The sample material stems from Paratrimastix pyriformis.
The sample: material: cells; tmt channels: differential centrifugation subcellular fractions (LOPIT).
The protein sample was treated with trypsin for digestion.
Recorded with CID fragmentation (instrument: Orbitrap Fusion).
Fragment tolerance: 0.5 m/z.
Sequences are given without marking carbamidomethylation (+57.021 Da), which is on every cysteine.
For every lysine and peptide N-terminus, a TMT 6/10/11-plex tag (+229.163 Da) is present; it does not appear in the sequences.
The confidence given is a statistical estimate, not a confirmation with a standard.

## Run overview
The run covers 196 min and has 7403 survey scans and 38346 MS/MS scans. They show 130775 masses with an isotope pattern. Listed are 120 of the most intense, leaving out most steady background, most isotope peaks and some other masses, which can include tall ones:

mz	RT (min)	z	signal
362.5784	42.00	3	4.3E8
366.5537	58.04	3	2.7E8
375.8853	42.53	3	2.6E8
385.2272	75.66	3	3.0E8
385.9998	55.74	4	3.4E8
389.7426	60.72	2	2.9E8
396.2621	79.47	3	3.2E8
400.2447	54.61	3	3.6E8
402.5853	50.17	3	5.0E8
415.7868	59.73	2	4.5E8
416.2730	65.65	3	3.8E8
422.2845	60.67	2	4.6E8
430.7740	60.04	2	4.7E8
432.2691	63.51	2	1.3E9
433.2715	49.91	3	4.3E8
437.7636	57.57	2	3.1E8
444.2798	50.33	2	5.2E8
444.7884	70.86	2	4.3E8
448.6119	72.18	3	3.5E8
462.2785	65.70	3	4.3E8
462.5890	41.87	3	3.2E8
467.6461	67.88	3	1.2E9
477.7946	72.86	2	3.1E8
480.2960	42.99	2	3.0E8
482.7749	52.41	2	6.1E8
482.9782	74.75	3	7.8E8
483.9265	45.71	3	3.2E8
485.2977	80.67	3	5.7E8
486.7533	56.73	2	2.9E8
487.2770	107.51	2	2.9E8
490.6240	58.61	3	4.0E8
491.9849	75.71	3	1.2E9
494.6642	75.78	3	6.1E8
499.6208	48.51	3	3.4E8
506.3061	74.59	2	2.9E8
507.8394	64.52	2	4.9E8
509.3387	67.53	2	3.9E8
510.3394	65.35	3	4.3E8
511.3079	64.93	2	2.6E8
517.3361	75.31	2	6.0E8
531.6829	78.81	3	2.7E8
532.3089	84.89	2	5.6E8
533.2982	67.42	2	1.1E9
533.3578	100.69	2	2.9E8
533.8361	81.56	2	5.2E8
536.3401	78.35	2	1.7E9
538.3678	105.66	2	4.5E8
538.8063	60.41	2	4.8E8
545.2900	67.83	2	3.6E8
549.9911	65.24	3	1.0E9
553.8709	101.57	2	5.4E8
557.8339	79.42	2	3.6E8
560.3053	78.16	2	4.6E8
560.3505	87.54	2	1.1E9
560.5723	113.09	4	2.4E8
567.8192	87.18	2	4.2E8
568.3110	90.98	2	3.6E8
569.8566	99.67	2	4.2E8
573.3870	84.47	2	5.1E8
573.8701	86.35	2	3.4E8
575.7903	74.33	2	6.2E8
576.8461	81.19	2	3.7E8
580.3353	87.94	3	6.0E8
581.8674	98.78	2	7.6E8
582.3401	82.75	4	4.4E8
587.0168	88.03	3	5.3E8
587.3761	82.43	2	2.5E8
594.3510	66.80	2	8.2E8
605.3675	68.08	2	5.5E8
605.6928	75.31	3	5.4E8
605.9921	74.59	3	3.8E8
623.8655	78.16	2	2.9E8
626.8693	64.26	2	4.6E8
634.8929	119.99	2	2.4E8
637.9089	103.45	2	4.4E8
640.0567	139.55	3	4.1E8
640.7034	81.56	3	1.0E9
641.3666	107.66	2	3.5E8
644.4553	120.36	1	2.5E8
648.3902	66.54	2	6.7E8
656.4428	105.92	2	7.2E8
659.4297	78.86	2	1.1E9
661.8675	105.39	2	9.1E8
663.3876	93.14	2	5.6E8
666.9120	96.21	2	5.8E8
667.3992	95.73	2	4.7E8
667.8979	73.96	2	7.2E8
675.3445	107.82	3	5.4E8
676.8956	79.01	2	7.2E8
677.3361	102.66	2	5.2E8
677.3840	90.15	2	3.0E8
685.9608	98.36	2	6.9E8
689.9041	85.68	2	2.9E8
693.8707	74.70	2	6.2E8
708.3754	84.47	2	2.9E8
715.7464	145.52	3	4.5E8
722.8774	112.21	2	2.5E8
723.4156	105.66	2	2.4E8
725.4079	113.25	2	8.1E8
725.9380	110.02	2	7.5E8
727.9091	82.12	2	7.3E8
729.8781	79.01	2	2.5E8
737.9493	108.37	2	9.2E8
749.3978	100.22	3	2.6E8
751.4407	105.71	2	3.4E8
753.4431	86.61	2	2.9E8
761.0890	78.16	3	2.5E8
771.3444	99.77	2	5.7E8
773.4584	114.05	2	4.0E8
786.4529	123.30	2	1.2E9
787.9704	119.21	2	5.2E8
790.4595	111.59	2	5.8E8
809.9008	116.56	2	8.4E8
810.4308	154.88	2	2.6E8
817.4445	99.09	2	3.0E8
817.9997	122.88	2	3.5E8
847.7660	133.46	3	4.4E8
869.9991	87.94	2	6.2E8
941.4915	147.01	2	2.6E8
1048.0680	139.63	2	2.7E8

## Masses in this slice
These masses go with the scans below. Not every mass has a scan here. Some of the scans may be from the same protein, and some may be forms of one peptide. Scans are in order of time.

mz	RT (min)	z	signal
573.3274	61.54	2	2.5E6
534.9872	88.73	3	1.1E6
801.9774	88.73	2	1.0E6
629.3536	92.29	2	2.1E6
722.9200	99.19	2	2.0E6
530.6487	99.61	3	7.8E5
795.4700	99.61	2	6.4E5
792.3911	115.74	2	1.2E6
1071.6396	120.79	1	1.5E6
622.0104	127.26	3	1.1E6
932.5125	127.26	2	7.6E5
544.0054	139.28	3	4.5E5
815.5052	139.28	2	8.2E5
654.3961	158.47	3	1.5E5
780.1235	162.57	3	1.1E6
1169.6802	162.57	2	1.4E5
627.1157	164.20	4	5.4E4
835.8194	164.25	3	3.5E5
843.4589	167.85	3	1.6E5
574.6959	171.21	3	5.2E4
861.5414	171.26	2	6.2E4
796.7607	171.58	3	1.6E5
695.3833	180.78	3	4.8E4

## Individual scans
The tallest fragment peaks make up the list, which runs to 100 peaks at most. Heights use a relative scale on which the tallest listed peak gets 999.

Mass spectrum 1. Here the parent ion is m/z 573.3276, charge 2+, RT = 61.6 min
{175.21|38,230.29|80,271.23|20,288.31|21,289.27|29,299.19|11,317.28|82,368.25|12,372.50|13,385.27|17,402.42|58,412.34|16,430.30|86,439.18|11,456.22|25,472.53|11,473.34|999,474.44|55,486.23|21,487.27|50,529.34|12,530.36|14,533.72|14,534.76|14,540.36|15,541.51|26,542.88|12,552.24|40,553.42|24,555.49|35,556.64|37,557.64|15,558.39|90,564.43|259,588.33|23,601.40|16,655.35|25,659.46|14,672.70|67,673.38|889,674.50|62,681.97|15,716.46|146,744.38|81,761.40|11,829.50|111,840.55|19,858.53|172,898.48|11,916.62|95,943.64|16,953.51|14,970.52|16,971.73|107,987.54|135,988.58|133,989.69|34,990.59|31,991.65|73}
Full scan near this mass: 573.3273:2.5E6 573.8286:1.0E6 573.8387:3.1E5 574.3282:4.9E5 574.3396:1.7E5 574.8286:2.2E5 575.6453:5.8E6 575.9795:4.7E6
First choice: SIGADANLR
Reliability: 99%
Protein: Uncharacterized protein (PAPYR_1802, A0ABQ8US66)
Fragment assignments:
473.34: y4
673.38: b5
564.43: parent-H2O²⁺
858.53: b7
716.46: y7
829.50: y8
971.73: b8
558.39: b4
430.30: b2
317.28: b1
744.38: b6
674.50: b5 13C
474.44: y4 13C
487.27: b3
175.21: y1
289.27: a1
456.22: y4-NH3
655.35: b5-H2O
588.33: y5
288.31: y2
271.23: y2-NH3

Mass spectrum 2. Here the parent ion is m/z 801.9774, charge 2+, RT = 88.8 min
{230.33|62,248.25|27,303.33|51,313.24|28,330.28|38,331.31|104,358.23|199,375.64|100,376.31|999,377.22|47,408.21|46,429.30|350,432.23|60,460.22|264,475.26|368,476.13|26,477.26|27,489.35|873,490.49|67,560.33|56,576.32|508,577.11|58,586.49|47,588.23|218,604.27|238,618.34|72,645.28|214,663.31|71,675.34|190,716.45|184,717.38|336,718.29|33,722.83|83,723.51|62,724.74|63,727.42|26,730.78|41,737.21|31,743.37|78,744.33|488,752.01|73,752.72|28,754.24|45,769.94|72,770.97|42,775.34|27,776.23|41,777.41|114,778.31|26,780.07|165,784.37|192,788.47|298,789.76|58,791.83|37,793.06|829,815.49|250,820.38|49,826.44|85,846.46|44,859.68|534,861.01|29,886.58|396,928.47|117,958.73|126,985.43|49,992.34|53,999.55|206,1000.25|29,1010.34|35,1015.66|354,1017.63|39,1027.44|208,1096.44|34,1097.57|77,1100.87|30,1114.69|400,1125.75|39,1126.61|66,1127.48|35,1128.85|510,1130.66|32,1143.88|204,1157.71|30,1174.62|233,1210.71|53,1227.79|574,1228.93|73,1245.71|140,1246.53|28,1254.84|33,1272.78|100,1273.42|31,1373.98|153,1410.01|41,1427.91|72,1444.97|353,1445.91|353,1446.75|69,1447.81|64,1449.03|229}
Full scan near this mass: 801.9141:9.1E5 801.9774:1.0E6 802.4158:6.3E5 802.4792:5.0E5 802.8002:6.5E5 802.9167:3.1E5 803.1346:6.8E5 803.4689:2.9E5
First choice: TEQGVAALEVK
Reliability: 99%
Protein: Uncharacterized protein (PAPYR_1802, A0ABQ8US66)
Fragment assignments:
376.31: y1
793.06: parent-H2O²⁺
1227.79: b10
859.68: y6
744.33: b5
886.58: b7
475.26: y2
1015.66: y8
717.38: y4
788.47: y5
460.22: b2
815.49: b6
604.27: y3
588.23: b3
645.28: b4
999.55: b8
1143.88: y9
358.23: y1-H2O
716.45: a5
958.73: y7
331.31: b1
1272.78: y10
1228.93: b10 13C
1126.61: y9-NH3
432.23: a2
560.33: a3
1210.71: b10-NH3
303.33: a1
377.22: y1 13C
1125.75: y9-H2O
1127.48: y9-NH3 13C
718.29: y4 13C
476.13: y2 13C
727.42: b5-NH3

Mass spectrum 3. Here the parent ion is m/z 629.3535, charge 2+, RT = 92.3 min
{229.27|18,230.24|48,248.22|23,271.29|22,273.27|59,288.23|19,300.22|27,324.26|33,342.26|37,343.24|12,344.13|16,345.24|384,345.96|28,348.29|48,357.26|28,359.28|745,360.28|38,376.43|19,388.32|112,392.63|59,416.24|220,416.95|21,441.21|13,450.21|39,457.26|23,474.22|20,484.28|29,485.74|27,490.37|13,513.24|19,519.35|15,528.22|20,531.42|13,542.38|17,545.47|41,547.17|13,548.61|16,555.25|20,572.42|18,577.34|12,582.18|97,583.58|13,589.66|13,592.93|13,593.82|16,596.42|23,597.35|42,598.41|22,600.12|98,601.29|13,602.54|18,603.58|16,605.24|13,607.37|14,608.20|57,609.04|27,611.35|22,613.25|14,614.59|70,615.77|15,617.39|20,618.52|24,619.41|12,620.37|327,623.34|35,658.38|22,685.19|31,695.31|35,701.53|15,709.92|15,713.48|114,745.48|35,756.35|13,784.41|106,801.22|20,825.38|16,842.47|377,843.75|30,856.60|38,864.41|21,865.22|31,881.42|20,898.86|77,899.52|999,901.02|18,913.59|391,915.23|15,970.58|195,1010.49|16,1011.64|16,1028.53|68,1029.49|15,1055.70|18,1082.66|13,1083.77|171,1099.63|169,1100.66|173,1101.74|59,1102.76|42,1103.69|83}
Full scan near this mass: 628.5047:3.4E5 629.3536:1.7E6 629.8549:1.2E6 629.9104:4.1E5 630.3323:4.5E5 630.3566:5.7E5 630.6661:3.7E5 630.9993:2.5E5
First choice: DAPSLADALR
Reliability: 99%
Protein: Uncharacterized protein (PAPYR_1802, A0ABQ8US66)
Fragment assignments:
899.52: b7
359.28: y3
913.59: y9
345.24: b1
842.47: y8
620.37: parent-H2O²⁺
416.24: b2
970.58: b8
1083.77: b9
713.48: b5
388.32: a2
784.41: b6
273.27: y5²⁺
545.47: y5
360.28: y3 13C
342.26: y3-NH3
745.48: y7
271.29: y2-NH3
658.38: y6

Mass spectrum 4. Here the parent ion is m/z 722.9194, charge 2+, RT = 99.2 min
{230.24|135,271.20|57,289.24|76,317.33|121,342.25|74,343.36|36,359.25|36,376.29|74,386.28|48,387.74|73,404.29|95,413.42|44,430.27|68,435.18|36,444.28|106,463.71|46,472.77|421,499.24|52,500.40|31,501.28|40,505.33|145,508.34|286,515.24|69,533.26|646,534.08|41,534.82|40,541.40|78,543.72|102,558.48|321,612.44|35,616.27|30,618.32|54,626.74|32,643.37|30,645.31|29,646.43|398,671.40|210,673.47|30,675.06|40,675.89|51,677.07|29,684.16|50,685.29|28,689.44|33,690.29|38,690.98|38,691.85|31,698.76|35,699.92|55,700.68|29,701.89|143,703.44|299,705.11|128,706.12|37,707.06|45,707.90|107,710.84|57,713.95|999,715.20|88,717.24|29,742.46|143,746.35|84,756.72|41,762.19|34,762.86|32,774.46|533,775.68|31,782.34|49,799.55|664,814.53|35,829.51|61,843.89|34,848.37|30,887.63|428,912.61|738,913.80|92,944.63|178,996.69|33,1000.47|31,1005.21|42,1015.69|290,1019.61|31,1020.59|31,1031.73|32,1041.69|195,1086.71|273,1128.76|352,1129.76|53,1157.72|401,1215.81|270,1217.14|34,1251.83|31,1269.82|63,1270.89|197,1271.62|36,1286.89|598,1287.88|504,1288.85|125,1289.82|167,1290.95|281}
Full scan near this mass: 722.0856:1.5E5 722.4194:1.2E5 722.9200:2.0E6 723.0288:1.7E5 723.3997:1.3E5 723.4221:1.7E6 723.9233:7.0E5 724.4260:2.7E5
First choice: SSELGALGAAALR
Reliability: 99%
Protein: Uncharacterized protein (PAPYR_1802, A0ABQ8US66)
Fragment assignments:
713.95: parent-H2O²⁺
912.61: y10
799.55: y9
533.26: b3
774.46: b6
887.63: b7
1157.72: b11
646.43: b4
1128.76: y12
558.48: y6
703.44: b5
1015.69: b9
1086.71: b10
671.40: y7
1270.89: b12
1041.69: y11
944.63: b8
505.33: a3
742.46: y8
317.33: b1
404.29: b2
913.80: y10 13C
541.40: y6-NH3
289.24: a1
376.29: a2
342.25: y3-NH3
430.27: y4
386.28: b2-H2O
413.42: y4-NH3
534.08: b3 13C
359.25: y3

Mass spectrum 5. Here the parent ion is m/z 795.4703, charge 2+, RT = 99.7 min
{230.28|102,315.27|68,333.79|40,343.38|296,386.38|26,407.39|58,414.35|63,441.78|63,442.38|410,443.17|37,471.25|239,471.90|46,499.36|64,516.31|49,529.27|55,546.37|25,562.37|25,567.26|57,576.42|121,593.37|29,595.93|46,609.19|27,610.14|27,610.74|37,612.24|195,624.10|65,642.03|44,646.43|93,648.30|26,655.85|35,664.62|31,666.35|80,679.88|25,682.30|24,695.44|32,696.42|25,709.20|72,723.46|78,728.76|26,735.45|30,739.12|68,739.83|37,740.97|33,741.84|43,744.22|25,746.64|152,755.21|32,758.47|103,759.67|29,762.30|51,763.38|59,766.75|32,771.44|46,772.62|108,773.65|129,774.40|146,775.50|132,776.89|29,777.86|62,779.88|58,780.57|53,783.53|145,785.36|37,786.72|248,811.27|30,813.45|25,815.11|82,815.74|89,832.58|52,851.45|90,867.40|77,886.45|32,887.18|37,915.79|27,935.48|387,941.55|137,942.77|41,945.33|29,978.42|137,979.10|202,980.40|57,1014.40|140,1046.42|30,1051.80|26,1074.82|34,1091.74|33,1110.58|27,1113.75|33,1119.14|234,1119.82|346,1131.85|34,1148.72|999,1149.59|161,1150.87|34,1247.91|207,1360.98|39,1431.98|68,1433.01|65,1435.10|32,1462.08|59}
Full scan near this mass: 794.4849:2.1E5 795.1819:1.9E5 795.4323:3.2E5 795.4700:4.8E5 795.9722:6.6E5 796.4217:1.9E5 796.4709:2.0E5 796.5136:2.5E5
First choice: LVPALAGPANGPAGR
Reliability: 98%
Protein: Uncharacterized protein (PAPYR_1802, A0ABQ8US66)
Fragment assignments:
1148.72: y13
442.38: b2
343.38: b1
786.72: parent-H2O²⁺
1247.91: y14
1149.59: y13 13C
851.45: b7
723.46: b5
867.40: y10
315.27: a1
414.35: a2
766.75: a6
1051.80: y12

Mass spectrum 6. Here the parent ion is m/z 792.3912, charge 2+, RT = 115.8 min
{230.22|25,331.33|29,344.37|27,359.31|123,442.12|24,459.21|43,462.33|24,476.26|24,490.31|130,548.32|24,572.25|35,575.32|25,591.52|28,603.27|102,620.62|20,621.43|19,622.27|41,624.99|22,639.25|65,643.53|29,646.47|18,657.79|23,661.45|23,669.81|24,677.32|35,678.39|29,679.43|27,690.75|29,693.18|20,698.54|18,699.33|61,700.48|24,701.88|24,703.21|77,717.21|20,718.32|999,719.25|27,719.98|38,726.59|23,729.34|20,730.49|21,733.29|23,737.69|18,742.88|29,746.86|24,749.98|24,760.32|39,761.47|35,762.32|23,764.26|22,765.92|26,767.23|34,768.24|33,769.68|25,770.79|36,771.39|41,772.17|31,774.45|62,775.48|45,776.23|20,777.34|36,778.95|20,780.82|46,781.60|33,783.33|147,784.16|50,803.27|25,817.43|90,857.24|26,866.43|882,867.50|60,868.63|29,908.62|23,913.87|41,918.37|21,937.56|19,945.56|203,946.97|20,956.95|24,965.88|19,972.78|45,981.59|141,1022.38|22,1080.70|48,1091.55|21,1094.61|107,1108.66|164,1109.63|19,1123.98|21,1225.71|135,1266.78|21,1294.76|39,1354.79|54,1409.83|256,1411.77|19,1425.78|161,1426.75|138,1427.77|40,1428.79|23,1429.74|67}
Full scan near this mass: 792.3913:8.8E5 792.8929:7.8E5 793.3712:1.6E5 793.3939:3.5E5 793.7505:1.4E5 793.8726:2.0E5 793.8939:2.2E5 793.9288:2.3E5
First choice: EMLDVQYWDR
Reliability: 99%
Protein: Uncharacterized protein (PAPYR_1802, A0ABQ8US66)
Fragment assignments:
718.32: b4
866.43: y6
1409.83: b9
945.56: b6
1108.66: b7
783.33: parent-H2O²⁺
981.59: y7
1225.71: y9
490.31: b2
359.31: b1
1094.61: y8
603.27: b3
817.43: b5
639.25: y4
867.50: y6 13C
459.21: y3-NH3
1294.76: b8
331.33: a1
719.25: b4 13C
575.32: a3
476.26: y3
462.33: a2
1091.55: b7-NH3
1109.63: b7 13C

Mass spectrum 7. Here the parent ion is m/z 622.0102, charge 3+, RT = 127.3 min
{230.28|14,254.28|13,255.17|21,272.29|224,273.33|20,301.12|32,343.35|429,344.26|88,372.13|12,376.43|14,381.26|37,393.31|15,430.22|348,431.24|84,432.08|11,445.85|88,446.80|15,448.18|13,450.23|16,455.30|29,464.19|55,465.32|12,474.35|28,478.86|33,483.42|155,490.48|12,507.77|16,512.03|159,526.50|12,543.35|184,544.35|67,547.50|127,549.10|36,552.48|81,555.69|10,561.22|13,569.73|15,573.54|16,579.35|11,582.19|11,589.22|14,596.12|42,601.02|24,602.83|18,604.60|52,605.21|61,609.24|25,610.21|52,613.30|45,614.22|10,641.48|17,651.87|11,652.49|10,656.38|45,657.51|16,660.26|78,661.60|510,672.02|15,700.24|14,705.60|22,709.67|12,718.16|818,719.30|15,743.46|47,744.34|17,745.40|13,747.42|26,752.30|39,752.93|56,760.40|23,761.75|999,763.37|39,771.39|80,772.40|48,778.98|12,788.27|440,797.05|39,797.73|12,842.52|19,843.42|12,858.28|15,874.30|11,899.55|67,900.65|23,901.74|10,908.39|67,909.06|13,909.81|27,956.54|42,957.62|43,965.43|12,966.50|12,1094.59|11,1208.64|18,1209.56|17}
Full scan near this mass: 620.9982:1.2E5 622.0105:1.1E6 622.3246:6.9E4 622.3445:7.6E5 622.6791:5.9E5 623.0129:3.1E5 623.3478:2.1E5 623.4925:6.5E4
First choice: YAPVTFGGADLLSAPR
Reliability: 99%
Protein: Uncharacterized protein (PAPYR_1802, A0ABQ8US66)
Fragment assignments:
761.75: b13²⁺
718.16: b12²⁺
661.60: b11²⁺
788.27: b14-H2O²⁺
343.35: y3
430.22: y4
272.29: y2 or y5²⁺
543.35: y5
512.03: b8²⁺
483.42: b7²⁺
547.50: b9²⁺
431.24: y4 13C
552.48: y11²⁺
771.39: y7
660.26: b4
908.39: b6
544.35: y5 13C
899.55: y9
464.19: b2
772.40: y7 13C
743.46: b5-H2O
656.38: y6
956.54: y10
797.05: b14²⁺
478.86: y10²⁺
900.65: y9 13C
255.17: y2-NH3
744.34: b5-H2O 13C
657.51: y6 13C
465.32: b2 13C

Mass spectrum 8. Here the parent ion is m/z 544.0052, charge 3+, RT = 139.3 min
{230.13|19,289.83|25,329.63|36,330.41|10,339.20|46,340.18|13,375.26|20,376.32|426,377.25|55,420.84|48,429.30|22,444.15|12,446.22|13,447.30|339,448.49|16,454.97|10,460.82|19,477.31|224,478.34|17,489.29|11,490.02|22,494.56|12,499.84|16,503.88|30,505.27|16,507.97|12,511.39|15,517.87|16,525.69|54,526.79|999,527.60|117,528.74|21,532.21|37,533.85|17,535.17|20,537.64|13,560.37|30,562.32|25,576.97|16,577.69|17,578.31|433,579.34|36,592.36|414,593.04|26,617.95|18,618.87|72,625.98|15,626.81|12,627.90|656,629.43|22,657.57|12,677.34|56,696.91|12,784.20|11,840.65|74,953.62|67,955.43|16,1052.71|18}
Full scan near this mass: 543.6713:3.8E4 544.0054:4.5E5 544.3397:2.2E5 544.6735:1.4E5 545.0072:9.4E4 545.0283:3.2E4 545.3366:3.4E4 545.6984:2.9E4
First choice: LPATLDLVMAK
Reliability: 99%
Protein: Uncharacterized protein (PAPYR_1802, A0ABQ8US66)
Fragment assignments:
526.79: b8²⁺
627.90: b10²⁺
578.31: y3
376.32: y1
592.36: b9²⁺
447.30: y2
477.31: b7²⁺
840.65: b6
618.87: b10-H2O²⁺
953.62: b7
677.34: y4
377.25: y1 13C
420.84: b6²⁺
339.20: y4²⁺
579.34: y3 13C
289.83: y3²⁺
429.30: y2-H2O
1052.71: b8
448.49: y2 13C

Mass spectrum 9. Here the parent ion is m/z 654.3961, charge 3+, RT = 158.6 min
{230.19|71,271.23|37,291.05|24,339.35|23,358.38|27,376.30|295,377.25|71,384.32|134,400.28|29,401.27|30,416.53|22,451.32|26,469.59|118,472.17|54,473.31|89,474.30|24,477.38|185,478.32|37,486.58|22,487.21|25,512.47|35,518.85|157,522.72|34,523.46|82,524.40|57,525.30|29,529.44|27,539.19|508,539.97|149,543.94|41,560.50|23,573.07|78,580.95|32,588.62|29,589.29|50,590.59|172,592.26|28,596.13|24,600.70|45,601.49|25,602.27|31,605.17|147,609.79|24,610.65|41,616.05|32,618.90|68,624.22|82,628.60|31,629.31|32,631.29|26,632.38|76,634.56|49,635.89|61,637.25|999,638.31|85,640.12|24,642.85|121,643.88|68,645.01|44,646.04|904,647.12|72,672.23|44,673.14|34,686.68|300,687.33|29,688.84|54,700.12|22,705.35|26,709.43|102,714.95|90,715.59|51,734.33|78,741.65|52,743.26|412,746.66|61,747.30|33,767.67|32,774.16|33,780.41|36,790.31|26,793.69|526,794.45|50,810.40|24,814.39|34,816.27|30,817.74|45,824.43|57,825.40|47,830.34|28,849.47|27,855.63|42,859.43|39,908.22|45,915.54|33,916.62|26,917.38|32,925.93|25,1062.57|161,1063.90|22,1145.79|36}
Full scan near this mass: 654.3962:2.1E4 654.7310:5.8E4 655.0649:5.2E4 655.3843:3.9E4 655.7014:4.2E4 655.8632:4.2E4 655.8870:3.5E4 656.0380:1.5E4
First choice: AVPLVDLVDGYITK
Reliability: 99%
Protein: Uncharacterized protein (PAPYR_1802, A0ABQ8US66)
Fragment assignments:
793.69: b13²⁺
743.26: b12²⁺
686.68: b11²⁺
376.30: y1
477.38: y2
590.59: y3
518.85: b8²⁺
605.17: b10²⁺
469.59: b7²⁺
709.43: b5
377.25: y1 13C
478.32: y2 13C
400.28: b2

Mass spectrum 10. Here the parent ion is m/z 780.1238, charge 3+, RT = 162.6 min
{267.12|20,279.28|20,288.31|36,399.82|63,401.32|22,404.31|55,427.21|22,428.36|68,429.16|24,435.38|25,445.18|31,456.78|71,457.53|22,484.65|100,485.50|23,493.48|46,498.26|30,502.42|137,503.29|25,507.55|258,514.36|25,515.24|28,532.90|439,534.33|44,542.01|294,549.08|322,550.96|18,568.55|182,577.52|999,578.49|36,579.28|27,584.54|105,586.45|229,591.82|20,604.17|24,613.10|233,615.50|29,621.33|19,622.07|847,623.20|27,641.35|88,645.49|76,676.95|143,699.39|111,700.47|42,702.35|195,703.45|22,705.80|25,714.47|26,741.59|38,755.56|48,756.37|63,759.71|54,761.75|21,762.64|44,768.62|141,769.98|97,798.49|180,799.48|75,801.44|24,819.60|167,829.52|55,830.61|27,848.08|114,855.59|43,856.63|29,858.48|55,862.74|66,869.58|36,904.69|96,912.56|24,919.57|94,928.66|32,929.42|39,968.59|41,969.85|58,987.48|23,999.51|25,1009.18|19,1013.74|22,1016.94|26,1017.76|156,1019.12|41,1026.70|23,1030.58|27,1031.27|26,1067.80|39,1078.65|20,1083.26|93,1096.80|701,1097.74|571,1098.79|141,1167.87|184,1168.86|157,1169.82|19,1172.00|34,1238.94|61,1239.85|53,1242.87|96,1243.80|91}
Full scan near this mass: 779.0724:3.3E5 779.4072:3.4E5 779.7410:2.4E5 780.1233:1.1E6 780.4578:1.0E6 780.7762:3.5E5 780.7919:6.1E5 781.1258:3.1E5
First choice: AVDALVGGTSAAPAVDVLTILR
Reliability: 99%
Protein: Uncharacterized protein (PAPYR_1802, A0ABQ8US66)
Fragment assignments:
577.52: b11-H2O²⁺
622.07: b12²⁺
1096.80: y10
1097.74: y10 13C
549.08: y10²⁺
507.55: b9²⁺
613.10: b12-H2O²⁺
586.45: b4 or b11²⁺
1167.87: y11
568.55: b4-H2O
798.49: b6
1168.86: y11 13C
502.42: y4
699.39: b5
584.54: y11²⁺
1242.87: b12
1243.80: b12 13C
799.48: b6 13C
1238.94: y12
829.52: y7
1239.85: y12 13C
855.59: b7
700.47: b5 13C
288.31: y2
928.66: y8
615.50: y5
856.63: b7 13C
515.24: b3
830.61: y7 13C
503.29: y4 13C
1013.74: b9
401.32: y3

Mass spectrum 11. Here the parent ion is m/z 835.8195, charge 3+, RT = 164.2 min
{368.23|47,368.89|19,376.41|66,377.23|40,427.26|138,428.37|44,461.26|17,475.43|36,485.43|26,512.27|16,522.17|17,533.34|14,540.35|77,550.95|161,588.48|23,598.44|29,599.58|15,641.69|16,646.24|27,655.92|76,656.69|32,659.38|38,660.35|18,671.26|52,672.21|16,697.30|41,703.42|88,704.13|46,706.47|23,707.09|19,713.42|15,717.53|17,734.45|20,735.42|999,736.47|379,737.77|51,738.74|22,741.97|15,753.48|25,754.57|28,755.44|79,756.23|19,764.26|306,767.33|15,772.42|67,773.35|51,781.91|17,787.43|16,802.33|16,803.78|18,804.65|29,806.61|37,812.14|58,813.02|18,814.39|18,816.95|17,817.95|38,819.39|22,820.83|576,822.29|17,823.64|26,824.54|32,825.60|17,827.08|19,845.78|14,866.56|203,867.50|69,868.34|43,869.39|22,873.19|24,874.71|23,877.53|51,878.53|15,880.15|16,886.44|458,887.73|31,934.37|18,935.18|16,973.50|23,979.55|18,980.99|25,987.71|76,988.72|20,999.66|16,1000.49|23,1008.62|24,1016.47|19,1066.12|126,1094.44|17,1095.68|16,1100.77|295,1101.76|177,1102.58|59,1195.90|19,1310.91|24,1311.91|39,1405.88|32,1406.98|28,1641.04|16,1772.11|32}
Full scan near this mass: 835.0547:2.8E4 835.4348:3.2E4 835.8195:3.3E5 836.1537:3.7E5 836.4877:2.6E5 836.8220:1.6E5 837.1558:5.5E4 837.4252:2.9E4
First choice: VATSALTNLPITDLMPYVK
Reliability: 99%
Protein: Uncharacterized protein (PAPYR_1802, A0ABQ8US66)
Fragment assignments:
735.42: y4
820.83: b14²⁺
886.44: b15²⁺
736.47: y4 13C
764.26: b13²⁺
1100.77: b9
866.56: y5
1101.76: b9 13C
550.95: b9²⁺
703.42: y10²⁺
987.71: b8
655.92: b11²⁺
772.42: b6
376.41: y1
659.38: b5
475.43: y2
1405.88: y10
598.44: y8²⁺
1406.98: y10 13C
754.57: b6-H2O
1310.91: b11
588.48: b4
706.47: b12²⁺
988.72: b8 13C
660.35: b5 13C

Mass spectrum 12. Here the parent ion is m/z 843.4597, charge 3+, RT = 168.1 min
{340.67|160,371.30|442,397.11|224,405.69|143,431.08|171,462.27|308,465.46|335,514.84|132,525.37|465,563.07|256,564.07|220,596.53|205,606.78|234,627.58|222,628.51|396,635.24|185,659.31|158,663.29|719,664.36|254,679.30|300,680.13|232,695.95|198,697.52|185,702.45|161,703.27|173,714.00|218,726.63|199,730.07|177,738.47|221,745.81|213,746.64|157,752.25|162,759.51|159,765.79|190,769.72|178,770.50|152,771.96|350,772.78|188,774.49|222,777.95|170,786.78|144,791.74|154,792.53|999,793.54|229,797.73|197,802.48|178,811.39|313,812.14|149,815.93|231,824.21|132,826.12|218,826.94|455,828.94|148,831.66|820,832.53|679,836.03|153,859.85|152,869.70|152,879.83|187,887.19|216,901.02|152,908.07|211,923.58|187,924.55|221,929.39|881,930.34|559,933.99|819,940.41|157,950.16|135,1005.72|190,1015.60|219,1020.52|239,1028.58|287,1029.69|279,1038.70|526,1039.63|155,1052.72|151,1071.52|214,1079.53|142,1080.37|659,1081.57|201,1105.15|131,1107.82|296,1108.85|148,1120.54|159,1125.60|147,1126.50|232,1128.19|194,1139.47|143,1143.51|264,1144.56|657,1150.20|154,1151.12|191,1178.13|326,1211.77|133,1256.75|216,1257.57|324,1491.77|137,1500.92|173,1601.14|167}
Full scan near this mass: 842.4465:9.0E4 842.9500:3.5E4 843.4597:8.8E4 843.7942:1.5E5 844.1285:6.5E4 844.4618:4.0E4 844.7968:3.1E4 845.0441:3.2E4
First choice: PVVATLLDSFLDVHEYEPVR
Reliability: 99%
Protein: Uncharacterized protein (PAPYR_1802, A0ABQ8US66)
Fragment assignments:
792.53: y6 or b6-H2O
929.39: y7
933.99: b15²⁺
663.29: y5
930.34: y7 13C
1038.70: b8
525.37: b3
371.30: y3
465.46: y7²⁺
1028.58: y8
1143.51: y9
664.36: y5 13C
924.55: b15-H2O²⁺
1256.75: y10
745.81: y12²⁺
596.53: b4
1128.19: b18²⁺
923.58: b7
697.52: b5
1500.92: b12
702.45: y11²⁺
1039.63: b8 13C
1125.60: y9-H2O or b9
1079.53: b17²⁺
514.84: y8²⁺

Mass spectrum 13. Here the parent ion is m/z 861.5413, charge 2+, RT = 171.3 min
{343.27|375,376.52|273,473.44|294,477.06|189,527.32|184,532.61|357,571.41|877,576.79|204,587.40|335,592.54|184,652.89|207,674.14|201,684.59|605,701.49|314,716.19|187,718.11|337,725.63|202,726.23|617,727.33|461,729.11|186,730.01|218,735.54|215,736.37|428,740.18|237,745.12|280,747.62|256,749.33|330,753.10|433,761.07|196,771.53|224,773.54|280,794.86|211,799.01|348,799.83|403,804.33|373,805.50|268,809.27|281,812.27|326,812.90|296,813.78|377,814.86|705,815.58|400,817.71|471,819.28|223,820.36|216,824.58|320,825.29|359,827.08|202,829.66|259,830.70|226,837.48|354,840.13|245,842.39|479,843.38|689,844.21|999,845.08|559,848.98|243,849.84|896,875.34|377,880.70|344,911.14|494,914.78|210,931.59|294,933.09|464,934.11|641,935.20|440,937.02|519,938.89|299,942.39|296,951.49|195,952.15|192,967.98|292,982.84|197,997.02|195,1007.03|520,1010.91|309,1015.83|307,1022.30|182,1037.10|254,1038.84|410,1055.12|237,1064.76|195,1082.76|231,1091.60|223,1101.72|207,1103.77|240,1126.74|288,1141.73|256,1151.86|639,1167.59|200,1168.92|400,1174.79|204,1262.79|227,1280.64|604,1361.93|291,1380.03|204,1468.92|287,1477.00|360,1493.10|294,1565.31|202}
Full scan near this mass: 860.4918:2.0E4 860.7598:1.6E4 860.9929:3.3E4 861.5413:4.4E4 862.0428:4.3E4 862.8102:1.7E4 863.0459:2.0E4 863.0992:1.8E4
First choice: IVELPVALALLDAR
Reliability: 99%
Protein: Uncharacterized protein (PAPYR_1802, A0ABQ8US66)
Fragment assignments:
571.41: b3
1151.86: y11
684.59: b4
1280.64: y12
842.39: y8
1038.84: y10
343.27: b1
1477.00: b12
880.70: b6
587.40: y5
1361.93: b11
1262.79: y12-H2O
771.53: y7
1380.03: y13
951.49: b7
1064.76: b8

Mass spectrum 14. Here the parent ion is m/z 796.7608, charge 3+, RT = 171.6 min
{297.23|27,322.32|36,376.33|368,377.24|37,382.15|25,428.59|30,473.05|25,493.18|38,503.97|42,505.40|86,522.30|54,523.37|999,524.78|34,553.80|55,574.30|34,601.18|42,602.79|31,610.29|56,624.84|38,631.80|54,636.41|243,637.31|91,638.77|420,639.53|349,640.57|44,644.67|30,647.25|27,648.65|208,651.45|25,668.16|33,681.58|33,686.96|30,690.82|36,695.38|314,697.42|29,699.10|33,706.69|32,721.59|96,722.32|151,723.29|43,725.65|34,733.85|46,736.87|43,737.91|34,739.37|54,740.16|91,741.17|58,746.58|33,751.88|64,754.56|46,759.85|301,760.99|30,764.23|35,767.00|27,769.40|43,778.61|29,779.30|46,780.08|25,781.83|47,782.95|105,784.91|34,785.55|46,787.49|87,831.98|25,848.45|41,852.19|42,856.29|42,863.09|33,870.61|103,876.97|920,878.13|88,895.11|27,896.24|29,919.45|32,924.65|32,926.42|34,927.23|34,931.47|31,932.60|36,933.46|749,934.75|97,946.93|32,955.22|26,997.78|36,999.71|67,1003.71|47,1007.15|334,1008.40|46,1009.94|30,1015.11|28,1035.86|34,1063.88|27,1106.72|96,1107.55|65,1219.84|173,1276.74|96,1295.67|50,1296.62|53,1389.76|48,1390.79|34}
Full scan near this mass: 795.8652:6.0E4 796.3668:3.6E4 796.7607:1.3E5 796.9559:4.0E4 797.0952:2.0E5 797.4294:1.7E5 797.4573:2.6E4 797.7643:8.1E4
First choice: WGGFGDEGALGIEAYLFK
Reliability: 99%
Protein: Uncharacterized protein (PAPYR_1802, A0ABQ8US66)
Fragment assignments:
523.37: y2
876.97: b15²⁺
933.46: b16²⁺
638.77: b11²⁺
376.33: y1
1007.15: b17²⁺
695.38: b12²⁺
759.85: b13²⁺
636.41: y3
1219.84: b10
870.61: y5
1106.72: b9
1276.74: b11
637.31: y3 13C
505.40: y2-H2O
999.71: y6
1107.55: b9 13C
1389.76: b12
377.24: y1 13C
1390.79: b12 13C

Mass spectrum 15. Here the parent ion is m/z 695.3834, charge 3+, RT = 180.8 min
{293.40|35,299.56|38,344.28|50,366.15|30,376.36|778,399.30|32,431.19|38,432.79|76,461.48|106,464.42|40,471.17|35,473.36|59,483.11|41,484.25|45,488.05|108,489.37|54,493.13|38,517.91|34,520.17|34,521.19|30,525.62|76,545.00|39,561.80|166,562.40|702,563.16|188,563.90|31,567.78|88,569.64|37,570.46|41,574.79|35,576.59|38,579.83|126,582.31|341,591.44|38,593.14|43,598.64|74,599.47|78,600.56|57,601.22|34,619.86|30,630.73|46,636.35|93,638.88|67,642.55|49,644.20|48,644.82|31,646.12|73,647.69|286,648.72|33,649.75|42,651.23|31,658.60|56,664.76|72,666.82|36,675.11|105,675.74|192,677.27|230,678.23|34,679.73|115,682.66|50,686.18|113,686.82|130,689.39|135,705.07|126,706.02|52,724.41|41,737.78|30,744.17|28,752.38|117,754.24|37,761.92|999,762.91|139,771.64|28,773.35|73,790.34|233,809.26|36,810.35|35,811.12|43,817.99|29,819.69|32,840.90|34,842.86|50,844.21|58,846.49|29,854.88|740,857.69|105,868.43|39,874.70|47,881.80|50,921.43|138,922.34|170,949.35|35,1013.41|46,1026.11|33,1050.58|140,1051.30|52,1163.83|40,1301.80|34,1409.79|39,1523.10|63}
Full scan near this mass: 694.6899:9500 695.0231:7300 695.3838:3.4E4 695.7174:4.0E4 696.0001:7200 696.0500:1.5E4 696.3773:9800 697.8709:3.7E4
First choice: YMDLGLQLMDLWK
Reliability: 99%
Protein: Uncharacterized protein (PAPYR_1802, A0ABQ8US66)
Fragment assignments:
761.92: b11²⁺
376.36: y1
854.88: b12²⁺
562.40: y2
582.31: b8²⁺ or y7²⁺
647.69: b9²⁺
790.34: y4
922.34: b6
1050.58: b7
921.43: y5
689.39: parent-H2O³⁺
752.38: b4
461.48: y5²⁺ or b6²⁺
1409.79: b10
809.26: b5
517.91: y6²⁺

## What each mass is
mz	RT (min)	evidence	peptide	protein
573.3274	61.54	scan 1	SIGADANLR	Uncharacterized protein (A0ABQ8US66)
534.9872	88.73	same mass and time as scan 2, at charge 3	TEQGVAALEVK	Uncharacterized protein (A0ABQ8US66)
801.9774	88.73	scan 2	TEQGVAALEVK	Uncharacterized protein (A0ABQ8US66)
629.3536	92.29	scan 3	DAPSLADALR	Uncharacterized protein (A0ABQ8US66)
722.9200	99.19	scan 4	SSELGALGAAALR	Uncharacterized protein (A0ABQ8US66)
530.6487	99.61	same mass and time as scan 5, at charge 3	LVPALAGPANGPAGR	Uncharacterized protein (A0ABQ8US66)
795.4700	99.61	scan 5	LVPALAGPANGPAGR	Uncharacterized protein (A0ABQ8US66)
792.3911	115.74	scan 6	EMLDVQYWDR	Uncharacterized protein (A0ABQ8US66)
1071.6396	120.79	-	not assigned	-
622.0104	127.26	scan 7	YAPVTFGGADLLSAPR	Uncharacterized protein (A0ABQ8US66)
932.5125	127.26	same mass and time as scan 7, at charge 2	YAPVTFGGADLLSAPR	Uncharacterized protein (A0ABQ8US66)
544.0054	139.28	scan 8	LPATLDLVMAK	Uncharacterized protein (A0ABQ8US66)
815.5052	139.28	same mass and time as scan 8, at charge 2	LPATLDLVMAK	Uncharacterized protein (A0ABQ8US66)
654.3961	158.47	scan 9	AVPLVDLVDGYITK	Uncharacterized protein (A0ABQ8US66)
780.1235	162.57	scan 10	AVDALVGGTSAAPAVDVLTILR	Uncharacterized protein (A0ABQ8US66)
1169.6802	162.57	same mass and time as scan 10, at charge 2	AVDALVGGTSAAPAVDVLTILR	Uncharacterized protein (A0ABQ8US66)
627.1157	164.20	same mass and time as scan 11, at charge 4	VATSALTNLPITDLMPYVK	Uncharacterized protein (A0ABQ8US66)
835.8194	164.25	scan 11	VATSALTNLPITDLMPYVK	Uncharacterized protein (A0ABQ8US66)
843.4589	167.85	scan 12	PVVATLLDSFLDVHEYEPVR	Uncharacterized protein (A0ABQ8US66)
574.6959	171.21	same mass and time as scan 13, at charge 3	IVELPVALALLDAR	Uncharacterized protein (A0ABQ8US66)
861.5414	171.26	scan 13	IVELPVALALLDAR	Uncharacterized protein (A0ABQ8US66)
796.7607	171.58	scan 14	WGGFGDEGALGIEAYLFK	Uncharacterized protein (A0ABQ8US66)
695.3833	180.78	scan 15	YMDLGLQLMDLWK	Uncharacterized protein (A0ABQ8US66)

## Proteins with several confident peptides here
- Scans 1, 2, 3, 4, 5, 6, 7, 8, 9, 10, 11, 12, 13, 14 and 15: 15 peptides of Uncharacterized protein (PAPYR_1802, A0ABQ8US66). These scans cover residues 152-166, 537-546, 856-875, 1143-1151, 1237-1250, 1831-1843, 3210-3220, 3473-3494, 4485-4495, 4994-5003, 5051-5063, 5108-5126, 8241-8254, 9341-9358 and 9500-9515 of its 9875 residues.